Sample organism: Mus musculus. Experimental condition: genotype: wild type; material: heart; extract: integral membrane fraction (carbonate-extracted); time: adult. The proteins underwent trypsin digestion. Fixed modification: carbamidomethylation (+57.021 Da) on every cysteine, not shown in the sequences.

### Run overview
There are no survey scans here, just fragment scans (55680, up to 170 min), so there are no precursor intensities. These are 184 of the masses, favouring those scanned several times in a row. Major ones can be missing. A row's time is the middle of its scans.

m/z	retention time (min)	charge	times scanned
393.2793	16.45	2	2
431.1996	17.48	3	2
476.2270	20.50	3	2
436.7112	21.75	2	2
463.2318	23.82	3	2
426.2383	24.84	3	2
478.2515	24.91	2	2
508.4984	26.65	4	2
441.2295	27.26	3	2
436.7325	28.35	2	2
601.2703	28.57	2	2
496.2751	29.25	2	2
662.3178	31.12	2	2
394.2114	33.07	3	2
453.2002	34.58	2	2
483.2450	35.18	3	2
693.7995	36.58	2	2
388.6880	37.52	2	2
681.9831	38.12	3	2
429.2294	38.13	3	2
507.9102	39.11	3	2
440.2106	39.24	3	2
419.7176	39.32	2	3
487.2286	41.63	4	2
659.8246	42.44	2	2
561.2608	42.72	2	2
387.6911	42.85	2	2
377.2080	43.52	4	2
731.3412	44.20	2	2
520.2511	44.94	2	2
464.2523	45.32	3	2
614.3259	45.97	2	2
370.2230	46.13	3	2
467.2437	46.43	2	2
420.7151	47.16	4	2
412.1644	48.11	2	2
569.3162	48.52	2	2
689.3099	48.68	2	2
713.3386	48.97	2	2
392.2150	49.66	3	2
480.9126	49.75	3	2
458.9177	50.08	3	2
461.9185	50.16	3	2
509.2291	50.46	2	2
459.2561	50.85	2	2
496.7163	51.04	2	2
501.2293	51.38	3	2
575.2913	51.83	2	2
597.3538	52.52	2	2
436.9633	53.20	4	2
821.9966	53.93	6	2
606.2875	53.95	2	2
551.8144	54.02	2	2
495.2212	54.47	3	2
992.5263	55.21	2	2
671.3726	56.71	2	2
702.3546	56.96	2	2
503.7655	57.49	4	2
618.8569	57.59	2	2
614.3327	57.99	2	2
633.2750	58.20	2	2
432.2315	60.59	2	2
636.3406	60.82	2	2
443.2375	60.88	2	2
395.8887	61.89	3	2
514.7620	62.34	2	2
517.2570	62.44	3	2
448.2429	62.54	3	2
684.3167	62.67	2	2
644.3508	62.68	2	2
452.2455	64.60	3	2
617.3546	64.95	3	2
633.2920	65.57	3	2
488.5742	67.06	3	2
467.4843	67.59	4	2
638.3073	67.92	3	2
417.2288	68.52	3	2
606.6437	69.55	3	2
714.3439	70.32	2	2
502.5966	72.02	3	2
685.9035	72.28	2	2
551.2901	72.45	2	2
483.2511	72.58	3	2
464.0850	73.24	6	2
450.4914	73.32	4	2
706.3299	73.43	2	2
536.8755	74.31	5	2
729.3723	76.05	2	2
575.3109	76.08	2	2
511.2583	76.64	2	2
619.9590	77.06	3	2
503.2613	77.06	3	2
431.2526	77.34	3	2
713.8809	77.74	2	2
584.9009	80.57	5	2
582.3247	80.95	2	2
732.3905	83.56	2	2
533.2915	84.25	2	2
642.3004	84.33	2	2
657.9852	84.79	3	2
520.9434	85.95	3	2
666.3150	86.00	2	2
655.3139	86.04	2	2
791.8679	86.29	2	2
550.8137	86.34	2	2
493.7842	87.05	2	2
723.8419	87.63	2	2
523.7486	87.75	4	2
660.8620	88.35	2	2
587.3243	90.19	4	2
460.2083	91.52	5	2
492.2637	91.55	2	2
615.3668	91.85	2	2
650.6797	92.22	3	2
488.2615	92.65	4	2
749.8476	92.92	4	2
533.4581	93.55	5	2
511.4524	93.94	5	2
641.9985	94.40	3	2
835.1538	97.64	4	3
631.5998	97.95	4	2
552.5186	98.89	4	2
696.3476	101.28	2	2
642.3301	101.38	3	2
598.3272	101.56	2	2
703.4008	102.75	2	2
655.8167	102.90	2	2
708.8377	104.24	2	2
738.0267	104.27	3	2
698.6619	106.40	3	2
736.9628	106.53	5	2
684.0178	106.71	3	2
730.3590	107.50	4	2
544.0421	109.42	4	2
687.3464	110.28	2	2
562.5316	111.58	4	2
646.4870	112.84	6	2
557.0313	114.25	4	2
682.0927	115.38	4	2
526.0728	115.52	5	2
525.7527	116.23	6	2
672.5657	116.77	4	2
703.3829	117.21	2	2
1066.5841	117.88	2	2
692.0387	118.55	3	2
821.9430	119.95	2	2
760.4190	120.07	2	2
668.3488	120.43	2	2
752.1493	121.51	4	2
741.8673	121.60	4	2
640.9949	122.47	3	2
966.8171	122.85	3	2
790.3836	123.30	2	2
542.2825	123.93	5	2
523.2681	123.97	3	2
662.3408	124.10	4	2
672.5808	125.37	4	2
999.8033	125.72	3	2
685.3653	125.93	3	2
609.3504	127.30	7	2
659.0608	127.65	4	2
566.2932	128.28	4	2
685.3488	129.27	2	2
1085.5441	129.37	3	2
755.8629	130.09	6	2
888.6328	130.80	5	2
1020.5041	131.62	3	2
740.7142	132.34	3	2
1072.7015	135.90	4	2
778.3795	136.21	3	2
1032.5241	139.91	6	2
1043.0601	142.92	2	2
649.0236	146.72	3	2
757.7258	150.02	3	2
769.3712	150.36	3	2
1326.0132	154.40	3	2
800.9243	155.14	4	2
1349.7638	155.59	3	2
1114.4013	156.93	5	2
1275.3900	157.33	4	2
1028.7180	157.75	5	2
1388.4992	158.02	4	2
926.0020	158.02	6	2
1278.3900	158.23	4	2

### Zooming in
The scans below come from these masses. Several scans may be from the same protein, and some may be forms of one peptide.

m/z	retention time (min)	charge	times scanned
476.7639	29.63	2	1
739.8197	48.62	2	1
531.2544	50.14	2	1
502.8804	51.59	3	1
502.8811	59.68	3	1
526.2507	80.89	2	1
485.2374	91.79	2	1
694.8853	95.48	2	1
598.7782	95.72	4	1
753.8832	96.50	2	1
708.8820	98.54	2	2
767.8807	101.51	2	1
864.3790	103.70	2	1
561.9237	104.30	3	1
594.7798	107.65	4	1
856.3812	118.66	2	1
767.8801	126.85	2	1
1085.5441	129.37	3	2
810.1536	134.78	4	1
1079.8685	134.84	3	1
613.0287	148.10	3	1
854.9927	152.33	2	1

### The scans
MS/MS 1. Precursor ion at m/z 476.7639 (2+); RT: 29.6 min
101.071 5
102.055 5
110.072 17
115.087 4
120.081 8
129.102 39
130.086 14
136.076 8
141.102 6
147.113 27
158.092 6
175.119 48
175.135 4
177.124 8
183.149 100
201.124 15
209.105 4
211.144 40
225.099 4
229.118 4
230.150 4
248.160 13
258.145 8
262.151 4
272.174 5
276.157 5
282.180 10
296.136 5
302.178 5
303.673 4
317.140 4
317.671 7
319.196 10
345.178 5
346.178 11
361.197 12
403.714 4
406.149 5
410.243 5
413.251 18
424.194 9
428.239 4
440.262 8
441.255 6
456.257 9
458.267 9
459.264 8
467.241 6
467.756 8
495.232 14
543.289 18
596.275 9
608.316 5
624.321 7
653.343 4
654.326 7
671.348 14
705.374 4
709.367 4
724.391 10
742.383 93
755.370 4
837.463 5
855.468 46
Best hit: PLAQSHATK
Conf.: very high
From: Myoglobin (Mb, P04247)
Peak annotations: 101.071 -> imm(Q), 110.072 -> imm(H), 129.102 -> y1-H2O+, 130.086 -> y1-NH3+, 147.113 -> y1+, 183.149 -> a2+, 209.105 -> int. HA, 211.144 -> b2+, 225.099 -> int. SH, 230.150 -> y2-H2O+, 248.160 -> y2+, 282.180 -> b3+, 296.136 -> int. SHA, 317.671 -> b6++, 319.196 -> y3+, 403.714 -> b8++, 410.243 -> b4+, 424.194 -> int. AQSH, 428.239 -> y8++, 456.257 -> y4+, 467.756 -> precursor-H2O++, 543.289 -> y5+, 653.343 -> y6-H2O+, 654.326 -> y6-NH3+, 671.348 -> y6+, 705.374 -> b7+, 742.383 -> y7+, 837.463 -> y8-H2O+, 855.468 -> y8+

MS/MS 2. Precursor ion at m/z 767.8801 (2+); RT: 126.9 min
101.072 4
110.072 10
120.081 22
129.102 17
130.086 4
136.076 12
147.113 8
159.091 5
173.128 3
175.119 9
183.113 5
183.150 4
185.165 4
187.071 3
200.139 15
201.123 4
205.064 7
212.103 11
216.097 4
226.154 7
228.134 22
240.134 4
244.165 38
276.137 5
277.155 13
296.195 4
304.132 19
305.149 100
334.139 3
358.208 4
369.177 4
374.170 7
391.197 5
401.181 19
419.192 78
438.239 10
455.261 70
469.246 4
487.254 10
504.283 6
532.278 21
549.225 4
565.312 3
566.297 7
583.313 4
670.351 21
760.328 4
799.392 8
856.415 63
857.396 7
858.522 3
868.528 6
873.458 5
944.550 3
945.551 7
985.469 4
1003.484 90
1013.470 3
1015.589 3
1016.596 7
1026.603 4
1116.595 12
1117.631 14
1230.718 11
Best hit: [Formyl]-YLNIFGESQPNPK
Conf.: high
From: Electrogenic aspartate/glutamate antiporter SLC25A13, mitochondrial (Slc25a13, Q9QXX4)
Peak annotations: 101.072 -> imm(Q), 120.081 -> imm(F), 129.102 -> y1-H2O+, 130.086 -> y1-NH3+, 136.076 -> imm(Y), 147.113 -> y1+, 187.071 -> int. GE, 200.139 -> int. LN-CO, 212.103 -> int. PN, 216.097 -> int. SQ, 226.154 -> y2-H2O+, 228.134 -> int. LN, 244.165 -> y2+, 277.155 -> a2+, 305.149 -> b2+, 334.139 -> int. FGE, 358.208 -> y3+, 391.197 -> a3+, 401.181 -> b3-H2O+, 419.192 -> b3+, 438.239 -> y4-NH3+, 455.261 -> y4+, 504.283 -> a4+, 532.278 -> b4+, 566.297 -> y5-NH3+, 583.313 -> y5+, 670.351 -> y6+, 799.392 -> y7+, 856.415 -> y8+, 985.469 -> y9-H2O+, 1003.484 -> y9+

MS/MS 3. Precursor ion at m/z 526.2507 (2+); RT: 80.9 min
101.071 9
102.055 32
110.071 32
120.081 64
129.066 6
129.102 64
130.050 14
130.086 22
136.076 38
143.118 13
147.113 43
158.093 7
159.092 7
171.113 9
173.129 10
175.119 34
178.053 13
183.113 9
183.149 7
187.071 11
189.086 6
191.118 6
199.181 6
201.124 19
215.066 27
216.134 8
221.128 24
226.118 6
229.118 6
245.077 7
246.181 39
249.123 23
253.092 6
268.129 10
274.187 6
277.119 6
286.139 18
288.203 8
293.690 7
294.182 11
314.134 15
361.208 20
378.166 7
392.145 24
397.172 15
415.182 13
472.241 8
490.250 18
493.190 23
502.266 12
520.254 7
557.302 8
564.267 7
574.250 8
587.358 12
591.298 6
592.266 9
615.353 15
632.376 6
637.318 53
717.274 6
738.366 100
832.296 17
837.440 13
Best hit: [Formyl]-GEVTFEDVK
Conf.: high
From: Electrogenic aspartate/glutamate antiporter SLC25A13, mitochondrial (Slc25a13, Q9QXX4)
Peak annotations: 102.055 -> imm(E), 120.081 -> imm(F), 129.102 -> y1-H2O+, 130.086 -> y1-NH3+, 147.113 -> y1+, 173.129 -> int. VT-CO, 183.113 -> int. VT-H2O, 187.071 -> a2+, 201.124 -> int. VT, 215.066 -> b2+, 221.128 -> int. TF-CO, 229.118 -> int. EV, 245.077 -> int. ED, 246.181 -> y2+, 249.123 -> int. TF, 277.119 -> int. FE, 286.139 -> a3+, 314.134 -> b3+, 361.208 -> y3+, 378.166 -> int. TFE, 392.145 -> int. FED, 397.172 -> b4-H2O+, 415.182 -> b4+, 472.241 -> y4-H2O+, 490.250 -> y4+, 493.190 -> int. TFED, 637.318 -> y5+, 738.366 -> y6+, 837.440 -> y7+

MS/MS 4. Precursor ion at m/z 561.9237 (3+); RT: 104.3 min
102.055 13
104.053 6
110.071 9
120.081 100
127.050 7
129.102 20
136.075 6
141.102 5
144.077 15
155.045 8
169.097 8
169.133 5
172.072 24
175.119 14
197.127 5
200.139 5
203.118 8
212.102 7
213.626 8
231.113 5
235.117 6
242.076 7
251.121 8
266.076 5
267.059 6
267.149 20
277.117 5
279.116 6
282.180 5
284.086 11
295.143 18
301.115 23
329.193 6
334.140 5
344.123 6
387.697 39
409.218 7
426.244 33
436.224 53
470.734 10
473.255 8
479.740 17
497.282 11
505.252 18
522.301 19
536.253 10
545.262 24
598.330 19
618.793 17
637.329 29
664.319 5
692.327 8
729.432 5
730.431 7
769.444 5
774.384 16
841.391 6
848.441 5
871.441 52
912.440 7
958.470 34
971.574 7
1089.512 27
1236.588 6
Best hit: NGEFFMSPHDFVTR
Conf.: very high
From: Electrogenic aspartate/glutamate antiporter SLC25A13, mitochondrial (Slc25a13, Q9QXX4)
Peak annotations: 102.055 -> imm(E), 104.053 -> imm(M), 110.071 -> imm(H), 120.081 -> imm(F), 144.077 -> a2+, 155.045 -> b2-NH3+, 172.072 -> b2+, 175.119 -> y1+, 235.117 -> int. PH, 251.121 -> int. FM-CO, 267.149 -> int. FF-CO, 277.117 -> int. EF, 279.116 -> int. FM, 284.086 -> b3-NH3+, 295.143 -> int. FF, 301.115 -> b3+, 334.140 -> int. GEF, 387.697 -> y6++, 436.224 -> y7++, 470.734 -> y8-H2O++, 479.740 -> y8++, 522.301 -> y4+, 536.253 -> y9-H2O++, 545.262 -> y9++, 618.793 -> y10++, 637.329 -> y5+, 692.327 -> y11++, 774.384 -> y6+, 871.441 -> y7+, 958.470 -> y8+, 1089.512 -> y9+, 1236.588 -> y10+
Probably mixed in: AKPVVSFIAGITAPPGR, charge 3, m/z 561.00; its peaks: 200.139 -> b2+, 329.193 -> y3+, 426.244 -> y4+, 497.282 -> y5+, 598.330 -> y6+, 729.432 -> b7+

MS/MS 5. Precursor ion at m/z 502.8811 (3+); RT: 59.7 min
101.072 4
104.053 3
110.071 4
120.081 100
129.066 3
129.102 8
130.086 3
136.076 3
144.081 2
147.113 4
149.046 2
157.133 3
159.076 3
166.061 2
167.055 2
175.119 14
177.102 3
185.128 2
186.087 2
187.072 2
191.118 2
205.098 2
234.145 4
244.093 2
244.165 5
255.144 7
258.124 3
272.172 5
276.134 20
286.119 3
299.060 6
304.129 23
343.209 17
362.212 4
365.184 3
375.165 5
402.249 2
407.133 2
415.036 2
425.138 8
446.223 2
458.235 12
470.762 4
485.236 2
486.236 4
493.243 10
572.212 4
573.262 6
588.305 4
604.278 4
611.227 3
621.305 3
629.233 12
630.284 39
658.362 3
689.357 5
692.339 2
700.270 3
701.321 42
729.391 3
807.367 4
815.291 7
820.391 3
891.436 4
Best hit: [Formyl]-HSGDFGADAQGAMSK
Conf.: high
From: Myoglobin (Mb, P04247)
Peak annotations: 101.072 -> imm(Q), 104.053 -> imm(M), 110.071 -> imm(H), 120.081 -> imm(F), 129.102 -> y1-H2O+, 130.086 -> y1-NH3+, 147.113 -> y1+, 166.061 -> b1+, 234.145 -> y2+, 244.093 -> int. GAD, 276.134 -> int. FGA, 365.184 -> y3+, 407.133 -> b4-H2O+, 425.138 -> b4+, 493.243 -> y5+, 572.212 -> b5+, 604.278 -> y6-NH3+, 611.227 -> b6-H2O+, 621.305 -> y6+, 629.233 -> b6+, 692.339 -> y7+, 700.270 -> b7+, 807.367 -> y8+, 815.291 -> b8+

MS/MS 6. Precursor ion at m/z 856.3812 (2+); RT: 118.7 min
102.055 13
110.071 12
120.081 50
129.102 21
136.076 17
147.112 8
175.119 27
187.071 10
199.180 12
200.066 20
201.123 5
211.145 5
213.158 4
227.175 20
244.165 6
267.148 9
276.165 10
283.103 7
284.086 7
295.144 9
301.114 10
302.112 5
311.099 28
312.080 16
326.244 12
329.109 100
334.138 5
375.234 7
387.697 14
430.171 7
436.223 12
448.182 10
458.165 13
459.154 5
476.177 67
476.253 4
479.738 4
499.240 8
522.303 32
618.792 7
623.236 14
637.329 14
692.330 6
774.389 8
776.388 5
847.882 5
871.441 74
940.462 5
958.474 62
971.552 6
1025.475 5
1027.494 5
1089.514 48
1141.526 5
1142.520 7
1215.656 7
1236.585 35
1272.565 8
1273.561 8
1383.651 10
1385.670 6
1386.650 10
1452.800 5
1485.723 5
Against scan 4, this peptide measures about 28.00 Da heavier. Recurring here: scan 4's y7+, y7++, y8+, y8++, y9+, y10+, y10++ and y11++. Shifted by that mass: that scan's b2+ to 200.066, b3+ to 329.109.
Best hit: [Formyl]-NGEFFMSPHDFVTR
Conf.: high
From: Electrogenic aspartate/glutamate antiporter SLC25A13, mitochondrial (Slc25a13, Q9QXX4)
Peak annotations: 102.055 -> imm(E), 110.071 -> imm(H), 120.081 -> imm(F), 175.119 -> y1+, 187.071 -> int. GE, 200.066 -> b2+, 201.123 -> int. VT, 267.148 -> int. FF-CO, 276.165 -> y2+, 295.144 -> int. FF, 301.114 -> a3+, 311.099 -> b3-H2O+, 312.080 -> b3-NH3+, 329.109 -> b3+, 334.138 -> int. GEF, 375.234 -> y3+, 436.223 -> y7++, 448.182 -> a4+, 458.165 -> b4-H2O+, 459.154 -> b4-NH3+, 476.177 -> b4+, 479.738 -> y8++, 522.303 -> y4+, 618.792 -> y10++, 637.329 -> y5+, 692.330 -> y11++, 774.389 -> y6+, 871.441 -> y7+, 940.462 -> y8-H2O+, 958.474 -> y8+, 1089.514 -> y9+, 1236.585 -> y10+, 1383.651 -> y11+

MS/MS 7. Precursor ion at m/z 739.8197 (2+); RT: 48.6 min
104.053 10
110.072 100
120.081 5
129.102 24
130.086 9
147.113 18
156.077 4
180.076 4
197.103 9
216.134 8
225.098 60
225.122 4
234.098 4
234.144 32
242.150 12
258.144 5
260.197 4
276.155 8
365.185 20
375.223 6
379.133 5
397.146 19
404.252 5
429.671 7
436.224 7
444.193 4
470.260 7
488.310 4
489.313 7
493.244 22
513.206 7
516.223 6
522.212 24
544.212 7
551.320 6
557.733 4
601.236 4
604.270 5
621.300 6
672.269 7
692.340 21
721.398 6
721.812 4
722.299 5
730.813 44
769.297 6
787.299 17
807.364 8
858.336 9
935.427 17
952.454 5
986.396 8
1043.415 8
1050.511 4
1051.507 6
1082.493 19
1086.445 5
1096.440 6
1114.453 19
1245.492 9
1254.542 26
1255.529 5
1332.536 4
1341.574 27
Compared with scan 5, this peptide measures about 28.00 Da lighter. Shared peaks include that scan's y1+, y2+, y3+, y5+, y6+, y7+ and y8+. Shifted by that mass: scan 5's b4+ to 397.146, b5+ to 544.212, b6+ to 601.236, b7+ to 672.269, b8+ to 787.299.
Best hit: HSGDFGADAQGAMSK
Conf.: very high
From: Myoglobin (Mb, P04247)
Peak annotations: 104.053 -> imm(M), 110.072 -> imm(H), 120.081 -> imm(F), 129.102 -> y1-H2O+, 130.086 -> y1-NH3+, 147.113 -> y1+, 197.103 -> a2+, 216.134 -> y2-H2O+, 225.098 -> b2+, 234.144 -> y2+, 365.185 -> y3+, 379.133 -> b4-H2O+, 397.146 -> b4+, 429.671 -> b9++, 436.224 -> y4+, 493.244 -> y5+, 513.206 -> b11-H2O++, 516.223 -> a5+, 522.212 -> b11++, 544.212 -> b5+, 557.733 -> b12++, 601.236 -> b6+, 604.270 -> y6-NH3+, 621.300 -> y6+, 672.269 -> b7+, 692.340 -> y7+, 730.813 -> precursor-H2O++, 769.297 -> b8-H2O+, 787.299 -> b8+, 807.364 -> y8+, 858.336 -> b9+, 935.427 -> y10+, 986.396 -> b10+, 1043.415 -> b11+, 1082.493 -> y11+, 1096.440 -> b12-H2O+, 1114.453 -> b12+, 1245.492 -> b13+, 1254.542 -> y13+, 1332.536 -> b14+, 1341.574 -> y14+

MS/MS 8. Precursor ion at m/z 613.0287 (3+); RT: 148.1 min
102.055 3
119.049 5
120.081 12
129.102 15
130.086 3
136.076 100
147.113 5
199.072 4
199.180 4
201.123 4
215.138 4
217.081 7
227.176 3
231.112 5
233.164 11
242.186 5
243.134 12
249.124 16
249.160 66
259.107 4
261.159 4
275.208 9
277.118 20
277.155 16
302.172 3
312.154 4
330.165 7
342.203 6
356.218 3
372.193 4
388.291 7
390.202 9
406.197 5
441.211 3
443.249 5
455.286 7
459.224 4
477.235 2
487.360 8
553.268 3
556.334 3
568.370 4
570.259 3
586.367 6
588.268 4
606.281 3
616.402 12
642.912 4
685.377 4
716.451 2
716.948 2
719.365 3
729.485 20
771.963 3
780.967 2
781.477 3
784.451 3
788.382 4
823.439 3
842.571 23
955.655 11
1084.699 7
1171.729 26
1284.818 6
Best hit: YLEFISEIIIEVLKK
Conf.: very high
From: Myoglobin (Mb, P04247)
Peak annotations: 102.055 -> imm(E), 120.081 -> imm(F), 129.102 -> y1-H2O+, 130.086 -> y1-NH3+, 136.076 -> imm(Y), 147.113 -> y1+, 199.072 -> int. SE-H2O, 199.180 -> int. II-CO, 201.123 -> int. IS, 215.138 -> int. LE-CO, 217.081 -> int. SE, 227.176 -> int. II, 233.164 -> int. FI-CO, 242.186 -> int. LK, 243.134 -> int. LE, 249.124 -> int. EF-CO, 249.160 -> a2+, 259.107 -> int. EF-H2O, 261.159 -> int. FI, 275.208 -> y2+, 277.118 -> int. EF, 277.155 -> b2+, 312.154 -> int. ISE-H2O, 330.165 -> int. ISE, 342.203 -> int. IEV, 356.218 -> int. EII, 372.193 -> int. LEF-H2O, 388.291 -> y3+, 390.202 -> int. LEF, 406.197 -> b3+, 443.249 -> int. ISEI, 455.286 -> int. IIEV, 477.235 -> int. EFIS, 487.360 -> y4+, 553.268 -> b4+, 586.367 -> y10++, 616.402 -> y5+, 642.912 -> y11++, 716.451 -> y12++, 716.948 -> y12++ isotope, 729.485 -> y6+, 771.963 -> y13-H2O++, 780.967 -> y13++, 842.571 -> y7+, 955.655 -> y8+, 1084.699 -> y9+, 1171.729 -> y10+, 1284.818 -> y11+

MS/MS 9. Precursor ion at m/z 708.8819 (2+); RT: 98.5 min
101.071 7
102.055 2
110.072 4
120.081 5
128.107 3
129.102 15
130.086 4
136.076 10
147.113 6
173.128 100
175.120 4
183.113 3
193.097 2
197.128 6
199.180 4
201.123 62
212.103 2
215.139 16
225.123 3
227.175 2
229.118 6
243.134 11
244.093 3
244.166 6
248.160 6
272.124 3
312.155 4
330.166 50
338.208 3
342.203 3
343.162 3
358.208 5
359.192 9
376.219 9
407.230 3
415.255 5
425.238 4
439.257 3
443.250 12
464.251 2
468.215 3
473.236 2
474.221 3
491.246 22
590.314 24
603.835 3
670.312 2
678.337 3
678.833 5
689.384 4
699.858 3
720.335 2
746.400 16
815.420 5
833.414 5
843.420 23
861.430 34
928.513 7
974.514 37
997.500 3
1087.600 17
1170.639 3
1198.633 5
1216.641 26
Best hit: TVELLS[Formyl]GVVDQTK
Conf.: high
From: Electrogenic aspartate/glutamate antiporter SLC25A13, mitochondrial (Slc25a13, Q9QXX4)
Peak annotations: 101.071 -> imm(Q), 102.055 -> imm(E), 129.102 -> y1-H2O+, 130.086 -> y1-NH3+, 147.113 -> y1+, 173.128 -> a2+, 183.113 -> b2-H2O+, 199.180 -> int. LL-CO, 201.123 -> b2+, 215.139 -> int. EL-CO, 225.123 -> int. EL-H2O, 227.175 -> int. LL, 229.118 -> int. VE, 243.134 -> int. EL, 244.093 -> int. DQ, 248.160 -> y2+, 272.124 -> int. S[Formyl]GV, 312.155 -> b3-H2O+, 330.166 -> b3+, 342.203 -> int. VEL, 343.162 -> int. VDQ, 358.208 -> y3-H2O+, 359.192 -> y3-NH3+, 376.219 -> y3+, 415.255 -> a4+, 425.238 -> b4-H2O+, 443.250 -> b4+, 473.236 -> y4-H2O+, 474.221 -> y4-NH3+, 491.246 -> y4+, 590.314 -> y5+, 689.384 -> y6+, 746.400 -> y7+, 843.420 -> y8-H2O+, 861.430 -> y8+, 974.514 -> y9+, 1087.600 -> y10+, 1198.633 -> y11-H2O+, 1216.641 -> y11+

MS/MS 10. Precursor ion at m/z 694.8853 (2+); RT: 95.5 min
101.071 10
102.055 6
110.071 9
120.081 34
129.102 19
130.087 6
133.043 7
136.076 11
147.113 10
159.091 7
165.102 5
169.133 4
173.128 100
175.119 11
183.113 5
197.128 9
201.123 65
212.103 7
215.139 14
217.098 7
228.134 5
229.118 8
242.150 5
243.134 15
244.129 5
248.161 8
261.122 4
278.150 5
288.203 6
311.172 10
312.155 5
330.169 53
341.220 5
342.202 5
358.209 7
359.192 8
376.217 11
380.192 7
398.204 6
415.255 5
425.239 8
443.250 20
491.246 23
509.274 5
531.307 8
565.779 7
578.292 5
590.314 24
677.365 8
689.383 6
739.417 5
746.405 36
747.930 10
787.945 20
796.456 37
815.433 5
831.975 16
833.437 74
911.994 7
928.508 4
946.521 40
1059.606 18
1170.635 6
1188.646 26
Compared with scan 9, this peptide measures about 27.99 Da lighter. Shared peaks include scan 9's b4+, y1+, y2+, y3+, y4+, y5+, y6+ and y7+. Shifted by that mass: scan 9's y8+ to 833.437, y9+ to 946.521, y10+ to 1059.606, y11+ to 1188.646.
Best hit: TVELLSGVVDQTK
Conf.: very high
From: Electrogenic aspartate/glutamate antiporter SLC25A13, mitochondrial (Slc25a13, Q9QXX4)
Peak annotations: 101.071 -> imm(Q), 102.055 -> imm(E), 129.102 -> y1-H2O+, 130.087 -> y1-NH3+, 147.113 -> y1+, 173.128 -> a2+, 183.113 -> b2-H2O+, 201.123 -> b2+, 215.139 -> int. EL-CO, 229.118 -> int. VE, 243.134 -> int. EL, 244.129 -> int. SGV, 248.161 -> y2+, 312.155 -> b3-H2O+, 330.169 -> b3+, 342.202 -> int. VEL, 358.209 -> y3-H2O+, 359.192 -> y3-NH3+, 376.217 -> y3+, 415.255 -> a4+, 425.239 -> b4-H2O+, 443.250 -> b4+, 491.246 -> y4+, 590.314 -> y5+, 689.383 -> y6+, 746.405 -> y7+, 815.433 -> y8-H2O+, 833.437 -> y8+, 928.508 -> y9-H2O+, 946.521 -> y9+, 1059.606 -> y10+, 1170.635 -> y11-H2O+, 1188.646 -> y11+

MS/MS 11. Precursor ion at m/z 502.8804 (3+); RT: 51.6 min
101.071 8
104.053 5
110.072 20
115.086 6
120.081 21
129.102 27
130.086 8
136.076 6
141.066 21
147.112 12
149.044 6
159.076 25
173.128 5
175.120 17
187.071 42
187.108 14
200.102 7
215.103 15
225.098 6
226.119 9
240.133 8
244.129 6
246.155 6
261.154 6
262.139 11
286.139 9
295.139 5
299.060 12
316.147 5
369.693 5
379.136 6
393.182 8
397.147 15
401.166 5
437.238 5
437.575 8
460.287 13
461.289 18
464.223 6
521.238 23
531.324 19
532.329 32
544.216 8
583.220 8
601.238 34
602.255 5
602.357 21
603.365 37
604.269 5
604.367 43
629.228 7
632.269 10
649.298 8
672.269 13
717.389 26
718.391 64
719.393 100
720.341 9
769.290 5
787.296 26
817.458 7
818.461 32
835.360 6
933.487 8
Relative to scan 7, this peptide measures about 27.99 Da heavier. Shared peaks include that scan's b2+, b4+, b5+, b6+, b7+, b8+ and y1+. Shifted by that mass: scan 7's y2+ to 262.139, y3+ to 393.182, y4+ to 464.223, y5+ to 521.238, y6+ to 649.298.
Best hit: HSGDFGADAQGAMS[Formyl]K
Conf.: high
From: Myoglobin (Mb, P04247)
Peak annotations: 101.071 -> imm(Q), 104.053 -> imm(M), 110.072 -> imm(H), 120.081 -> imm(F), 129.102 -> y1-H2O+, 130.086 -> y1-NH3+, 147.112 -> y1+, 225.098 -> b2+, 244.129 -> y2-H2O+, 262.139 -> y2+, 316.147 -> y6-H2O++, 379.136 -> b4-H2O+, 393.182 -> y3+, 397.147 -> b4+, 464.223 -> y4+, 521.238 -> y5+, 544.216 -> b5+, 583.220 -> b6-H2O+, 601.238 -> b6+, 632.269 -> y6-NH3+, 649.298 -> y6+, 672.269 -> b7+, 720.341 -> y7+, 769.290 -> b8-H2O+, 787.296 -> b8+, 835.360 -> y8+

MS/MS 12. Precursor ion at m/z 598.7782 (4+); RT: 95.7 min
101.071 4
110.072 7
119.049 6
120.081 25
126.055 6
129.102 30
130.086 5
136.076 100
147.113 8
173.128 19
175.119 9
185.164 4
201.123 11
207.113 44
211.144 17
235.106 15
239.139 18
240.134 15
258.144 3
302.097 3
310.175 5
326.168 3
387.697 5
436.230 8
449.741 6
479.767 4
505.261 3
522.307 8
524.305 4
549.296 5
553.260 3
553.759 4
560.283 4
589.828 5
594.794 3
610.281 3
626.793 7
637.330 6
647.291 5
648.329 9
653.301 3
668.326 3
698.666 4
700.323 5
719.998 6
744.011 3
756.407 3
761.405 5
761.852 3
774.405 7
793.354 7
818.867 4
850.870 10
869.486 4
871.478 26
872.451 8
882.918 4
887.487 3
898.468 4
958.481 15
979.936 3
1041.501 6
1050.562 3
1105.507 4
Relative to scan 4, the neutral mass is about 708.33 Da heavier. Recurring here: scan 4's y1+, y4+, y5+, y6++, y7++ and y8+.
Best hit: YASIEKN[Deamidated]GEFFM[Oxidation]SPHDFVTR
Conf.: very high
From: Electrogenic aspartate/glutamate antiporter SLC25A13, mitochondrial (Slc25a13, Q9QXX4)
Peak annotations: 110.072 -> imm(H), 120.081 -> imm(F), 136.076 -> imm(Y), 173.128 -> int. SI-CO, 175.119 -> y1+, 201.123 -> int. SI, 207.113 -> a2+, 235.106 -> b2+, 240.134 -> int. EK-H2O, 258.144 -> int. EK, 302.097 -> int. N[Deamidated]GE, 387.697 -> y6++, 436.230 -> y7++, 522.307 -> y4+, 553.260 -> y9++, 553.759 -> y9++ isotope, 594.794 -> y10-CH4SO++, 610.281 -> y15+++, 626.793 -> y10++, 637.330 -> y5+, 653.301 -> y16+++, 668.326 -> y11-CH4SO++, 700.323 -> y11++, 719.998 -> y18+++, 793.354 -> y13++, 818.867 -> y14-CH4SO++, 850.870 -> y14++, 958.481 -> y8+, 1105.507 -> y9+

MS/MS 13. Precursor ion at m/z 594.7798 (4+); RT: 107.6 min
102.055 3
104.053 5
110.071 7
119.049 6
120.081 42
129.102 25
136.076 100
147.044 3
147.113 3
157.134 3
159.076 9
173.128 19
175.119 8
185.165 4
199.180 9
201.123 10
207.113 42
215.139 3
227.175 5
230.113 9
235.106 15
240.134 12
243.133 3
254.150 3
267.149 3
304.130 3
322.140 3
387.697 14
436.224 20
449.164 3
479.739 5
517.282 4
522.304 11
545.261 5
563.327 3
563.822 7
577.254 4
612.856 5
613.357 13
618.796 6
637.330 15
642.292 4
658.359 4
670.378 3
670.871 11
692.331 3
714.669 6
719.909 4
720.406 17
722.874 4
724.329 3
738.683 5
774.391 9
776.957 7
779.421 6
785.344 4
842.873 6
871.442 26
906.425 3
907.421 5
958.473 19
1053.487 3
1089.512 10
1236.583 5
Relative to scan 12, the neutral mass is about 15.99 Da lighter. The peaks in common include that scan's b2+, y1+, y4+, y5+, y6++, y7++ and y8+. Moved by the same mass, divided by the ion's charge: scan 12's y9+ to 1089.512, y9++ to 545.261, y10++ to 618.796, y11++ to 692.331, y14++ to 842.873.
Best hit: YASIEKN[Deamidated]GEFFMSPHDFVTR
Conf.: high
From: Electrogenic aspartate/glutamate antiporter SLC25A13, mitochondrial (Slc25a13, Q9QXX4)
Peak annotations: 102.055 -> imm(E), 104.053 -> imm(M), 110.071 -> imm(H), 120.081 -> imm(F), 136.076 -> imm(Y), 159.076 -> int. AS, 173.128 -> int. SI-CO, 175.119 -> y1+, 201.123 -> int. SI, 207.113 -> a2+, 215.139 -> int. IE-CO, 235.106 -> b2+, 243.133 -> int. IE, 304.130 -> b3-H2O+, 322.140 -> b3+, 387.697 -> y6++, 436.224 -> y7++, 449.164 -> int. N[Deamidated]GEF, 479.739 -> y8++, 522.304 -> y4+, 545.261 -> y9++, 618.796 -> y10++, 637.330 -> y5+, 692.331 -> y11++, 714.669 -> y18+++, 774.391 -> y6+, 842.873 -> y14++, 871.442 -> y7+, 958.473 -> y8+, 1089.512 -> y9+, 1236.583 -> y10+

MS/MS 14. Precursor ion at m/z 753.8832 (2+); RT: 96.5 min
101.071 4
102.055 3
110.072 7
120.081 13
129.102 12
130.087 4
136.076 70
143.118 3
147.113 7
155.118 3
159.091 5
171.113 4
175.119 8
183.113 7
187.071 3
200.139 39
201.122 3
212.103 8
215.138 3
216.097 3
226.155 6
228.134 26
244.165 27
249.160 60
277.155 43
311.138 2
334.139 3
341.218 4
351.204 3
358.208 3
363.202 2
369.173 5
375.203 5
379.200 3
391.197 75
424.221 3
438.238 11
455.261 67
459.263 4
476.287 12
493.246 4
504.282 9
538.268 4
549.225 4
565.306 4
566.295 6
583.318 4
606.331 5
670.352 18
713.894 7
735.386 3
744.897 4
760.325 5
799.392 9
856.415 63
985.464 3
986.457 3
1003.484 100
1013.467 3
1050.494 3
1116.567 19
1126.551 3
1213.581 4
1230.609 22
Relative to scan 2, the neutral mass is about 27.99 Da lighter. Recurring here: scan 2's y2+, y3+, y4+, y5+, y6+, y7+, y8+ and y9+. Shifted by that mass: that scan's b2+ to 277.155, b3+ to 391.197, b4+ to 504.282.
Best hit: YLNIFGESQPNPK
Conf.: very high
From: Electrogenic aspartate/glutamate antiporter SLC25A13, mitochondrial (Slc25a13, Q9QXX4)
Peak annotations: 101.071 -> imm(Q), 102.055 -> imm(E), 120.081 -> imm(F), 129.102 -> y1-H2O+, 130.087 -> y1-NH3+, 136.076 -> imm(Y), 147.113 -> y1+, 187.071 -> int. GE, 200.139 -> int. LN-CO, 212.103 -> int. PN, 216.097 -> int. SQ, 226.155 -> y2-H2O+, 228.134 -> int. LN, 244.165 -> y2+, 249.160 -> a2+, 277.155 -> b2+, 334.139 -> int. FGE, 341.218 -> int. LNI, 358.208 -> y3+, 363.202 -> a3+, 375.203 -> int. NIF, 391.197 -> b3+, 438.238 -> y4-NH3+, 455.261 -> y4+, 476.287 -> a4+, 504.282 -> b4+, 566.295 -> y5-NH3+, 583.318 -> y5+, 670.352 -> y6+, 799.392 -> y7+, 856.415 -> y8+, 985.464 -> y9-H2O+, 986.457 -> y9-NH3+, 1003.484 -> y9+, 1116.567 -> y10+, 1213.581 -> y11-NH3+, 1230.609 -> y11+

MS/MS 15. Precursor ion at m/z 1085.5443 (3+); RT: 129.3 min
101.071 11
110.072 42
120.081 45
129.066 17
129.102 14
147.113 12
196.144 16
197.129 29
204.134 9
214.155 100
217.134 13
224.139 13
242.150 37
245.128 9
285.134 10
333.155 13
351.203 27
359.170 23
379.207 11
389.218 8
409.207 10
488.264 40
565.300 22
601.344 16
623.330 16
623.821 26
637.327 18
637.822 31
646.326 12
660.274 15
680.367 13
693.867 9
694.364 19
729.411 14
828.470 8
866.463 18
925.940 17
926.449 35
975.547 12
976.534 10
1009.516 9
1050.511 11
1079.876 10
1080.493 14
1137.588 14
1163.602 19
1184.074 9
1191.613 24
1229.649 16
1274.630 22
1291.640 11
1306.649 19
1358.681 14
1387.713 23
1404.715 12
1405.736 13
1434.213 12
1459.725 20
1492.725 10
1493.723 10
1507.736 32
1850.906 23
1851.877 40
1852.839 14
Best hit: QIFGQTTIHQHIPFNWDSEFVQLHFGK
Conf.: very high
From: Electrogenic aspartate/glutamate antiporter SLC25A13, mitochondrial (Slc25a13, Q9QXX4)
Peak annotations: 101.071 -> a1+, 110.072 -> imm(H), 120.081 -> imm(F), 129.102 -> y1-H2O+, 147.113 -> y1+, 204.134 -> y2+, 214.155 -> a2+, 217.134 -> int. PF-CO, 224.139 -> b2-H2O+, 242.150 -> b2+, 245.128 -> int. PF, 285.134 -> int. HF, 333.155 -> int. FGQ, 351.203 -> y3+, 359.170 -> int. PFN, 379.207 -> int. IHQ, 389.218 -> b3+, 488.264 -> y4+, 601.344 -> y5+, 637.327 -> b11-H2O++, 637.822 -> b11-NH3++, 646.326 -> b11++, 660.274 -> int. PFNWD, 693.867 -> b12-H2O++, 694.364 -> b12-NH3++, 729.411 -> y6+, 828.470 -> y7+, 925.940 -> y15++, 926.449 -> y15++ isotope, 975.547 -> y8+, 1009.516 -> b9-NH3+, 1079.876 -> precursor-NH3+++, 1137.588 -> b10-NH3+, 1191.613 -> y10+, 1274.630 -> b11-NH3+, 1291.640 -> b11+, 1306.649 -> y11+, 1387.713 -> b12-NH3+, 1404.715 -> b12+, 1492.725 -> y12+, 1493.723 -> y12+ isotope, 1850.906 -> y15+
Probably mixed in: FADDTYTESYISTIGVDFK, charge 2, m/z 1086.51; its peaks: 409.207 -> y3+, 565.300 -> y5+, 866.463 -> y8+, 1229.649 -> y11+, 1358.681 -> y12+, 1459.725 -> y13+

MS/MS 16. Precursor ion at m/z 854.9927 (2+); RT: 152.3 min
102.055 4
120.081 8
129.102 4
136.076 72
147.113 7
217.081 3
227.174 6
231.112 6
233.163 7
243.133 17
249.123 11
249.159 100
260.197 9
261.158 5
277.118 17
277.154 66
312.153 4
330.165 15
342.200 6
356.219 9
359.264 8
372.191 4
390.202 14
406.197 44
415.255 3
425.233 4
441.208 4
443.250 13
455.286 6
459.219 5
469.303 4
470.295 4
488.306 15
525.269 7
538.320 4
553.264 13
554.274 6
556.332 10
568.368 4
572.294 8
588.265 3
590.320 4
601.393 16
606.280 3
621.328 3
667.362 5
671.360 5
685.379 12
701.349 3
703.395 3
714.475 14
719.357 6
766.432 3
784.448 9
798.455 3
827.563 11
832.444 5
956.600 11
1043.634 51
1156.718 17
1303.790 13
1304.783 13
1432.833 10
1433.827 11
Relative to scan 8, this peptide measures about 128.09 Da lighter. Shared peaks include scan 8's b2+, b3+, b4+ and y1+. Shifted by that mass: scan 8's y3+ to 260.197 (y2+ here), y4+ to 359.264 (y3+ here), y5+ to 488.306 (y4+ here), y6+ to 601.393 (y5+ here), y7+ to 714.475 (y6+ here).
Best hit: YLEFISEIIIEVLK
Conf.: very high
From: Myoglobin (Mb, P04247)
Peak annotations: 102.055 -> imm(E), 120.081 -> imm(F), 129.102 -> y1-H2O+, 136.076 -> imm(Y), 147.113 -> y1+, 217.081 -> int. SE, 227.174 -> int. II, 233.163 -> int. FI-CO, 243.133 -> int. LE, 249.123 -> int. EF-CO, 249.159 -> a2+, 260.197 -> y2+, 261.158 -> int. FI, 277.118 -> int. EF, 277.154 -> b2+, 312.153 -> int. ISE-H2O, 330.165 -> int. ISE, 342.200 -> int. IEV, 356.219 -> int. EII, 359.264 -> y3+, 372.191 -> int. LEF-H2O, 390.202 -> int. LEF, 406.197 -> b3+, 443.250 -> int. ISEI, 455.286 -> int. IIEV, 469.303 -> int. EIII, 470.295 -> y4-H2O+, 488.306 -> y4+, 525.269 -> a4+, 553.264 -> b4+, 601.393 -> y5+, 714.475 -> y6+, 827.563 -> y7+, 956.600 -> y8+, 1043.634 -> y9+, 1156.718 -> y10+, 1303.790 -> y11+, 1304.783 -> y11+ isotope, 1432.833 -> y12+, 1433.827 -> y12+ isotope

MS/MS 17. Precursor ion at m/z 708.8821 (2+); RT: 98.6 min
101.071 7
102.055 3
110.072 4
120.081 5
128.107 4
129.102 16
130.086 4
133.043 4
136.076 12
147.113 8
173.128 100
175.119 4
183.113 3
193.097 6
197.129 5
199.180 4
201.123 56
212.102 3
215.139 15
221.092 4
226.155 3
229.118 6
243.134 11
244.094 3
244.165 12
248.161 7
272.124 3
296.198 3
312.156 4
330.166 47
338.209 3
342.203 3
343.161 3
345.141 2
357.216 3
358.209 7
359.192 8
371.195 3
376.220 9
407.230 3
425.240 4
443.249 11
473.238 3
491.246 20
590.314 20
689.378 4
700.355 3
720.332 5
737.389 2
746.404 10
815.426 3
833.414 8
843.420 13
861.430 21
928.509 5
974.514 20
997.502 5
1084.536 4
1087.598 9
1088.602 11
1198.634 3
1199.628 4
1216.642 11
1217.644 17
Same precursor as scan 9 and at about the same time. Recurring here: scan 9's y4+, y5+, y6+, y7+, y8+, y9+, y10+ and y11+.
Best hit: TVELLS[Formyl]GVVDQTK
Conf.: high
From: Electrogenic aspartate/glutamate antiporter SLC25A13, mitochondrial (Slc25a13, Q9QXX4)
Peak annotations: 101.071 -> imm(Q), 102.055 -> imm(E), 129.102 -> y1-H2O+, 130.086 -> y1-NH3+, 147.113 -> y1+, 173.128 -> a2+, 183.113 -> b2-H2O+, 201.123 -> b2+, 215.139 -> int. EL-CO, 229.118 -> int. VE, 243.134 -> int. EL, 244.094 -> int. DQ, 248.161 -> y2+, 272.124 -> int. S[Formyl]GV, 312.156 -> b3-H2O+, 330.166 -> b3+, 342.203 -> int. VEL, 343.161 -> int. VDQ, 345.141 -> int. DQT, 358.209 -> y3-H2O+, 359.192 -> y3-NH3+, 371.195 -> int. S[Formyl]GVV, 376.220 -> y3+, 425.240 -> b4-H2O+, 443.249 -> b4+, 473.238 -> y4-H2O+, 491.246 -> y4+, 590.314 -> y5+, 689.378 -> y6+, 746.404 -> y7+, 843.420 -> y8-H2O+, 861.430 -> y8+, 974.514 -> y9+, 1087.598 -> y10+, 1088.602 -> y10+ isotope, 1198.634 -> y11-H2O+, 1199.628 -> y11-H2O+ isotope, 1216.642 -> y11+

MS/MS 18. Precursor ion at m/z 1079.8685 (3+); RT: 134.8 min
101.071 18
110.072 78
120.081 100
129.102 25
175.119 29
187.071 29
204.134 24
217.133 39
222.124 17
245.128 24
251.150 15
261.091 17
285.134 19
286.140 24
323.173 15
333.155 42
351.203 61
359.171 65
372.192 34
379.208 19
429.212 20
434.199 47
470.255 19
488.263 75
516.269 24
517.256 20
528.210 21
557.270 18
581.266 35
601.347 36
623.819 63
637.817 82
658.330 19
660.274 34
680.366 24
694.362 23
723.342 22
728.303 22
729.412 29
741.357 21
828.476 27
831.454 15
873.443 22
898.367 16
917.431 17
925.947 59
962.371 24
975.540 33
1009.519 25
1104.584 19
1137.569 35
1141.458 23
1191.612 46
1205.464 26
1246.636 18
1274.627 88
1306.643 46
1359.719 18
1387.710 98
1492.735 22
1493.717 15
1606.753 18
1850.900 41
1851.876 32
Compared with scan 15, the neutral mass is about 17.03 Da lighter. Shared peaks include scan 15's y6+, y7+, y8+, y10+, y11+, y12+, y15+ and y15++. Moved by the same mass, divided by the ion's charge: that scan's b3+ to 372.192, b11+ to 1274.627, b11++ to 637.817, b12+ to 1387.710.
Best hit: [Gln->pyro-Glu]-QIFGQTTIHQHIPFNWDSEFVQLHFGK
Conf.: very high
From: Electrogenic aspartate/glutamate antiporter SLC25A13, mitochondrial (Slc25a13, Q9QXX4)
Peak annotations: 101.071 -> imm(Q), 110.072 -> imm(H), 120.081 -> imm(F), 129.102 -> y1-H2O+, 204.134 -> y2+, 217.133 -> int. PF-CO, 245.128 -> int. PF, 251.150 -> int. IH, 285.134 -> int. HF, 333.155 -> int. FGQ, 351.203 -> y3+, 359.171 -> int. PFN, 372.192 -> b3+, 379.208 -> int. IHQ, 429.212 -> b4+, 470.255 -> y4-H2O+, 488.263 -> y4+, 516.269 -> int. IHQH, 557.270 -> b5+, 601.347 -> y5+, 637.817 -> b11++, 660.274 -> int. PFNWD, 694.362 -> b12++, 729.412 -> y6+, 741.357 -> b7-H2O+, 828.476 -> y7+, 873.443 -> b15++, 917.431 -> y15-NH3++, 925.947 -> y15++, 975.540 -> y8+, 1009.519 -> b9+, 1104.584 -> y9+, 1137.569 -> b10+, 1191.612 -> y10+, 1246.636 -> a11+, 1274.627 -> b11+, 1306.643 -> y11+, 1359.719 -> a12+, 1387.710 -> b12+, 1492.735 -> y12+, 1606.753 -> y13+, 1850.900 -> y15+

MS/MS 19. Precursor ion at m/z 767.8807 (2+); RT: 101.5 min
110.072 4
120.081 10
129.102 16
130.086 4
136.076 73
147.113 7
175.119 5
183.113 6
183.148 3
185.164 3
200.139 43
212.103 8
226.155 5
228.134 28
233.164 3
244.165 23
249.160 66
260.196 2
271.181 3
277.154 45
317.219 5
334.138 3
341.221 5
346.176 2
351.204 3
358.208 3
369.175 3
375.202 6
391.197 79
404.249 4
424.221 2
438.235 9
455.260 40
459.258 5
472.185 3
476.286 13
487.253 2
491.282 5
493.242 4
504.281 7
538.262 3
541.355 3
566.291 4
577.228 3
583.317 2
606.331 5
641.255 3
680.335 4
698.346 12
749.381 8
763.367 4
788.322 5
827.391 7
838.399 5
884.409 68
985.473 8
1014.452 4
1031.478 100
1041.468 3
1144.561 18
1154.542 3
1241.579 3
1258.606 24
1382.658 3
The same precursor as scan 2, but 25 min earlier. A modification may sit on another residue here, which would move the fragments between the two sites. Shared peaks include that scan's y1+, y2+, y3+, y4+ and y5+.
Best hit: YLNIFGES[Formyl]QPNPK
Conf.: high
From: Electrogenic aspartate/glutamate antiporter SLC25A13, mitochondrial (Slc25a13, Q9QXX4)
Peak annotations: 120.081 -> imm(F), 129.102 -> y1-H2O+, 130.086 -> y1-NH3+, 136.076 -> imm(Y), 147.113 -> y1+, 200.139 -> int. LN-CO, 212.103 -> int. PN, 226.155 -> y2-H2O+, 228.134 -> int. LN, 244.165 -> y2+, 249.160 -> a2+, 277.154 -> b2+, 334.138 -> int. FGE, 341.221 -> int. LNI, 358.208 -> y3+, 375.202 -> int. NIF, 391.197 -> b3+, 438.235 -> y4-NH3+, 455.260 -> y4+, 476.286 -> a4+, 487.253 -> b4-NH3+, 504.281 -> b4+, 566.291 -> y5-NH3+, 583.317 -> y5+, 680.335 -> y6-H2O+, 698.346 -> y6+, 827.391 -> y7+, 884.409 -> y8+, 1014.452 -> y9-NH3+, 1031.478 -> y9+, 1144.561 -> y10+, 1241.579 -> y11-NH3+, 1258.606 -> y11+

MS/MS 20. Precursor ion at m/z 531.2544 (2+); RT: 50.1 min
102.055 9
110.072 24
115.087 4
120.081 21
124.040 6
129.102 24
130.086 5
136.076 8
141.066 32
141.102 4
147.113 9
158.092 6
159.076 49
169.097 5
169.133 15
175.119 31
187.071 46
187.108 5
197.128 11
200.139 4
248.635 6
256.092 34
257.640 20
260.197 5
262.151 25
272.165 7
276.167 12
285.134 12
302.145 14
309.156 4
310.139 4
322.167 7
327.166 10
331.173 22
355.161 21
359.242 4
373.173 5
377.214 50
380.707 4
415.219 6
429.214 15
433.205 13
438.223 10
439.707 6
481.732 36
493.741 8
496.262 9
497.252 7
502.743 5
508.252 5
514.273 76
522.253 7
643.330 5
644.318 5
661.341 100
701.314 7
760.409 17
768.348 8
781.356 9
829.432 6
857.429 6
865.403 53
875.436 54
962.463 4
Best hit: unknown

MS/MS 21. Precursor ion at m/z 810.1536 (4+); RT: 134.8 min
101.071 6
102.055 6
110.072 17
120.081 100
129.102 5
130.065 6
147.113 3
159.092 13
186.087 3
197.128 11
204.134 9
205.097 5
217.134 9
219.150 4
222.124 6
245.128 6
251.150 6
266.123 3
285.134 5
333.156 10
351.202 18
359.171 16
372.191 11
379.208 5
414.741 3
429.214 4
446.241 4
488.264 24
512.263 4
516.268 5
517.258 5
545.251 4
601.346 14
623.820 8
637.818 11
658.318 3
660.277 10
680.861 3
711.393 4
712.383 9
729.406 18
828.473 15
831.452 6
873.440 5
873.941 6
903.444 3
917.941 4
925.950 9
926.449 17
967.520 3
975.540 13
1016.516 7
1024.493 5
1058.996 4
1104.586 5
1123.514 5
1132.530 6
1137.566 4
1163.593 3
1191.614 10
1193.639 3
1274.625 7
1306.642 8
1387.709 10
Same neutral mass as scan 18, at another charge and at about the same time. The peaks in common include scan 18's y5+, y6+, y7+, y8+, y9+, y10+, y11+ and y15++.
Best hit: [Gln->pyro-Glu]-QIFGQTTIHQHIPFNWDSEFVQLHFGK
Conf.: very high
From: Electrogenic aspartate/glutamate antiporter SLC25A13, mitochondrial (Slc25a13, Q9QXX4)
Peak annotations: 101.071 -> imm(Q), 102.055 -> imm(E), 110.072 -> imm(H), 120.081 -> imm(F), 129.102 -> y1-H2O+, 147.113 -> y1+, 159.092 -> imm(W), 186.087 -> int. GQ, 197.128 -> a2+, 204.134 -> y2+, 205.097 -> int. FG, 217.134 -> int. PF-CO, 245.128 -> int. PF, 251.150 -> int. IH, 266.123 -> int. HQ, 285.134 -> int. HF, 333.156 -> int. FGQ, 351.202 -> y3+, 359.171 -> int. PFN, 372.191 -> b3+, 379.208 -> int. IHQ, 414.741 -> y7++, 429.214 -> b4+, 446.241 -> int. IFGQ, 488.264 -> y4+, 516.268 -> int. IHQH, 545.251 -> int. PFNW, 601.346 -> y5+, 637.818 -> b11++, 658.318 -> b6+, 660.277 -> int. PFNWD, 712.383 -> y6-NH3+, 729.406 -> y6+, 828.473 -> y7+, 873.440 -> b15++, 873.941 -> b15++ isotope, 925.950 -> y15++, 926.449 -> y15++ isotope, 975.540 -> y8+, 1058.996 -> b18-NH3++, 1104.586 -> y9+, 1123.514 -> b19-NH3++, 1137.566 -> b10+, 1191.614 -> y10+, 1274.625 -> b11+, 1306.642 -> y11+, 1387.709 -> b12+

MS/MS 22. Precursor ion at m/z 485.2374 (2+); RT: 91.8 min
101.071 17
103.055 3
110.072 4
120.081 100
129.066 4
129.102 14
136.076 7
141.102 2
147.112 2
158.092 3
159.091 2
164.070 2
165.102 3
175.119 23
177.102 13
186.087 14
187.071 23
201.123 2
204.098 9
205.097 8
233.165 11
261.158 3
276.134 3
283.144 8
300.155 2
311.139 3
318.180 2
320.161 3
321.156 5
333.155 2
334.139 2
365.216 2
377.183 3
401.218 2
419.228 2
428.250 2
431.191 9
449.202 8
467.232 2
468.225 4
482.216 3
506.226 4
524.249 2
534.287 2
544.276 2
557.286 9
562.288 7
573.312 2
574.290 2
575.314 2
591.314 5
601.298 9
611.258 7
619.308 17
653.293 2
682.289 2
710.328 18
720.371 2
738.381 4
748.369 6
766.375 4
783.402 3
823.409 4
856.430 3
Best hit: [Formyl]-YKELGFQG
Conf.: high
From: Myoglobin (Mb, P04247)
Peak annotations: 101.071 -> imm(Q), 120.081 -> imm(F), 136.076 -> imm(Y), 164.070 -> a1+, 177.102 -> int. GF-CO, 186.087 -> y2-H2O+, 187.071 -> y2-NH3+, 204.098 -> y2+, 205.097 -> int. GF, 276.134 -> int. FQ, 300.155 -> int. ELG, 318.180 -> int. LGF, 320.161 -> b2+, 333.155 -> y3-H2O+, 334.139 -> y3-NH3+, 428.250 -> int. KELG, 431.191 -> b3-H2O+, 449.202 -> b3+, 544.276 -> b4-H2O+, 562.288 -> b4+, 591.314 -> a5+, 601.298 -> b5-H2O+, 619.308 -> b5+, 738.381 -> a6+, 748.369 -> b6-H2O+, 766.375 -> b6+

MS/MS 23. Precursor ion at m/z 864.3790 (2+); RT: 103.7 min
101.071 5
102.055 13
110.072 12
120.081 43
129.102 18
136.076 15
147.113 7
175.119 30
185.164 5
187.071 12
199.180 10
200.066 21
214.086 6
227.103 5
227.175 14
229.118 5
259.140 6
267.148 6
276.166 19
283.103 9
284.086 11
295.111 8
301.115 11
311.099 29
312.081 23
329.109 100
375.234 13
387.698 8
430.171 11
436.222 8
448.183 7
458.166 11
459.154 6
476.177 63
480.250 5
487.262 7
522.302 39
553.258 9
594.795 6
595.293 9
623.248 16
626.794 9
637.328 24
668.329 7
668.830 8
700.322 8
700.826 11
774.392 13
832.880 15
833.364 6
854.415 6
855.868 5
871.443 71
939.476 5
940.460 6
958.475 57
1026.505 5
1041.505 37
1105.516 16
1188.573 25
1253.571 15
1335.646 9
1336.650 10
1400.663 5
Against scan 6, the neutral mass is about 16.00 Da heavier. Shared peaks include that scan's y2+, y3+, y4+, y5+, y6+, y7+, y7++ and y8+. Shifted by that mass, divided by the ion's charge: that scan's y9+ to 1105.516, y10++ to 626.794, y11++ to 700.322.
Best hit: [Formyl]-NGEFFM[Oxidation]SPHDFVTR
Conf.: high
From: Electrogenic aspartate/glutamate antiporter SLC25A13, mitochondrial (Slc25a13, Q9QXX4)
Peak annotations: 102.055 -> imm(E), 110.072 -> imm(H), 120.081 -> imm(F), 175.119 -> y1+, 187.071 -> int. GE, 200.066 -> b2+, 259.140 -> y2-NH3+, 276.166 -> y2+, 295.111 -> int. FM[Oxidation], 301.115 -> a3+, 311.099 -> b3-H2O+, 312.081 -> b3-NH3+, 329.109 -> b3+, 375.234 -> y3+, 436.222 -> y7++, 448.183 -> a4+, 458.166 -> b4-H2O+, 459.154 -> b4-NH3+, 476.177 -> b4+, 522.302 -> y4+, 553.258 -> y9++, 594.795 -> y10-CH4SO++, 623.248 -> b5+, 626.794 -> y10++, 637.328 -> y5+, 668.329 -> y11-CH4SO++, 668.830 -> y11-CH4SO++ isotope, 700.322 -> y11++, 700.826 -> y11++ isotope, 774.392 -> y6+, 854.415 -> y7-NH3+, 855.868 -> precursor-NH3++, 871.443 -> y7+, 940.460 -> y8-H2O+, 958.475 -> y8+, 1041.505 -> y9-CH4SO+, 1105.516 -> y9+, 1188.573 -> y10-CH4SO+, 1335.646 -> y11-CH4SO+, 1336.650 -> y11-CH4SO+ isotope

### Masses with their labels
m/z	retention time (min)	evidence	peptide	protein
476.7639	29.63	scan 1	PLAQSHATK	Mb
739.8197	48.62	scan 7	HSGDFGADAQGAMSK	Mb
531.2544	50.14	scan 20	not assigned	-
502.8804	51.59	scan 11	HSGDFGADAQGAMS[Formyl]K	Mb
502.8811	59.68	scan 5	[Formyl]-HSGDFGADAQGAMSK	Mb
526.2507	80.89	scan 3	[Formyl]-GEVTFEDVK	Slc25a13
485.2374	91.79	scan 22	[Formyl]-YKELGFQG	Mb
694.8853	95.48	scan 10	TVELLSGVVDQTK	Slc25a13
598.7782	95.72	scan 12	YASIEKN[Deamidated]GEFFM[Oxidation]SPHDFVTR	Slc25a13
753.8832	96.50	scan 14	YLNIFGESQPNPK	Slc25a13
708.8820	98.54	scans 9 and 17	TVELLS[Formyl]GVVDQTK	Slc25a13
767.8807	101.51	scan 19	YLNIFGES[Formyl]QPNPK	Slc25a13
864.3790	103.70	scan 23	[Formyl]-NGEFFM[Oxidation]SPHDFVTR	Slc25a13
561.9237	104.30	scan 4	NGEFFMSPHDFVTR	Slc25a13
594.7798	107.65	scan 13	YASIEKN[Deamidated]GEFFMSPHDFVTR	Slc25a13
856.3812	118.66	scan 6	[Formyl]-NGEFFMSPHDFVTR	Slc25a13
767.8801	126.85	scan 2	[Formyl]-YLNIFGESQPNPK	Slc25a13
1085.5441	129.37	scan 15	QIFGQTTIHQHIPFNWDSEFVQLHFGK	Slc25a13
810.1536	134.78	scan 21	[Gln->pyro-Glu]-QIFGQTTIHQHIPFNWDSEFVQLHFGK	Slc25a13
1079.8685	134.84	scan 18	[Gln->pyro-Glu]-QIFGQTTIHQHIPFNWDSEFVQLHFGK	Slc25a13
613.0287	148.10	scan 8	YLEFISEIIIEVLKK	Mb
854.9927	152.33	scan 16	YLEFISEIIIEVLK	Mb

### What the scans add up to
- Scans 1, 5, 7, 8, 11, 16 and 22: 5 peptides of Myoglobin (Mb, P04247). These scans cover residues 89-97, 104-118, 120-134 and 147-154 of its 154 residues.
- Scans 2, 3, 4, 6, 9, 10, 12, 13, 14, 15, 17, 18, 19, 21 and 23: 6 peptides of Electrogenic aspartate/glutamate antiporter SLC25A13, mitochondrial (Slc25a13, Q9QXX4). These scans cover residues 24-69 and 105-140 of its 676 residues.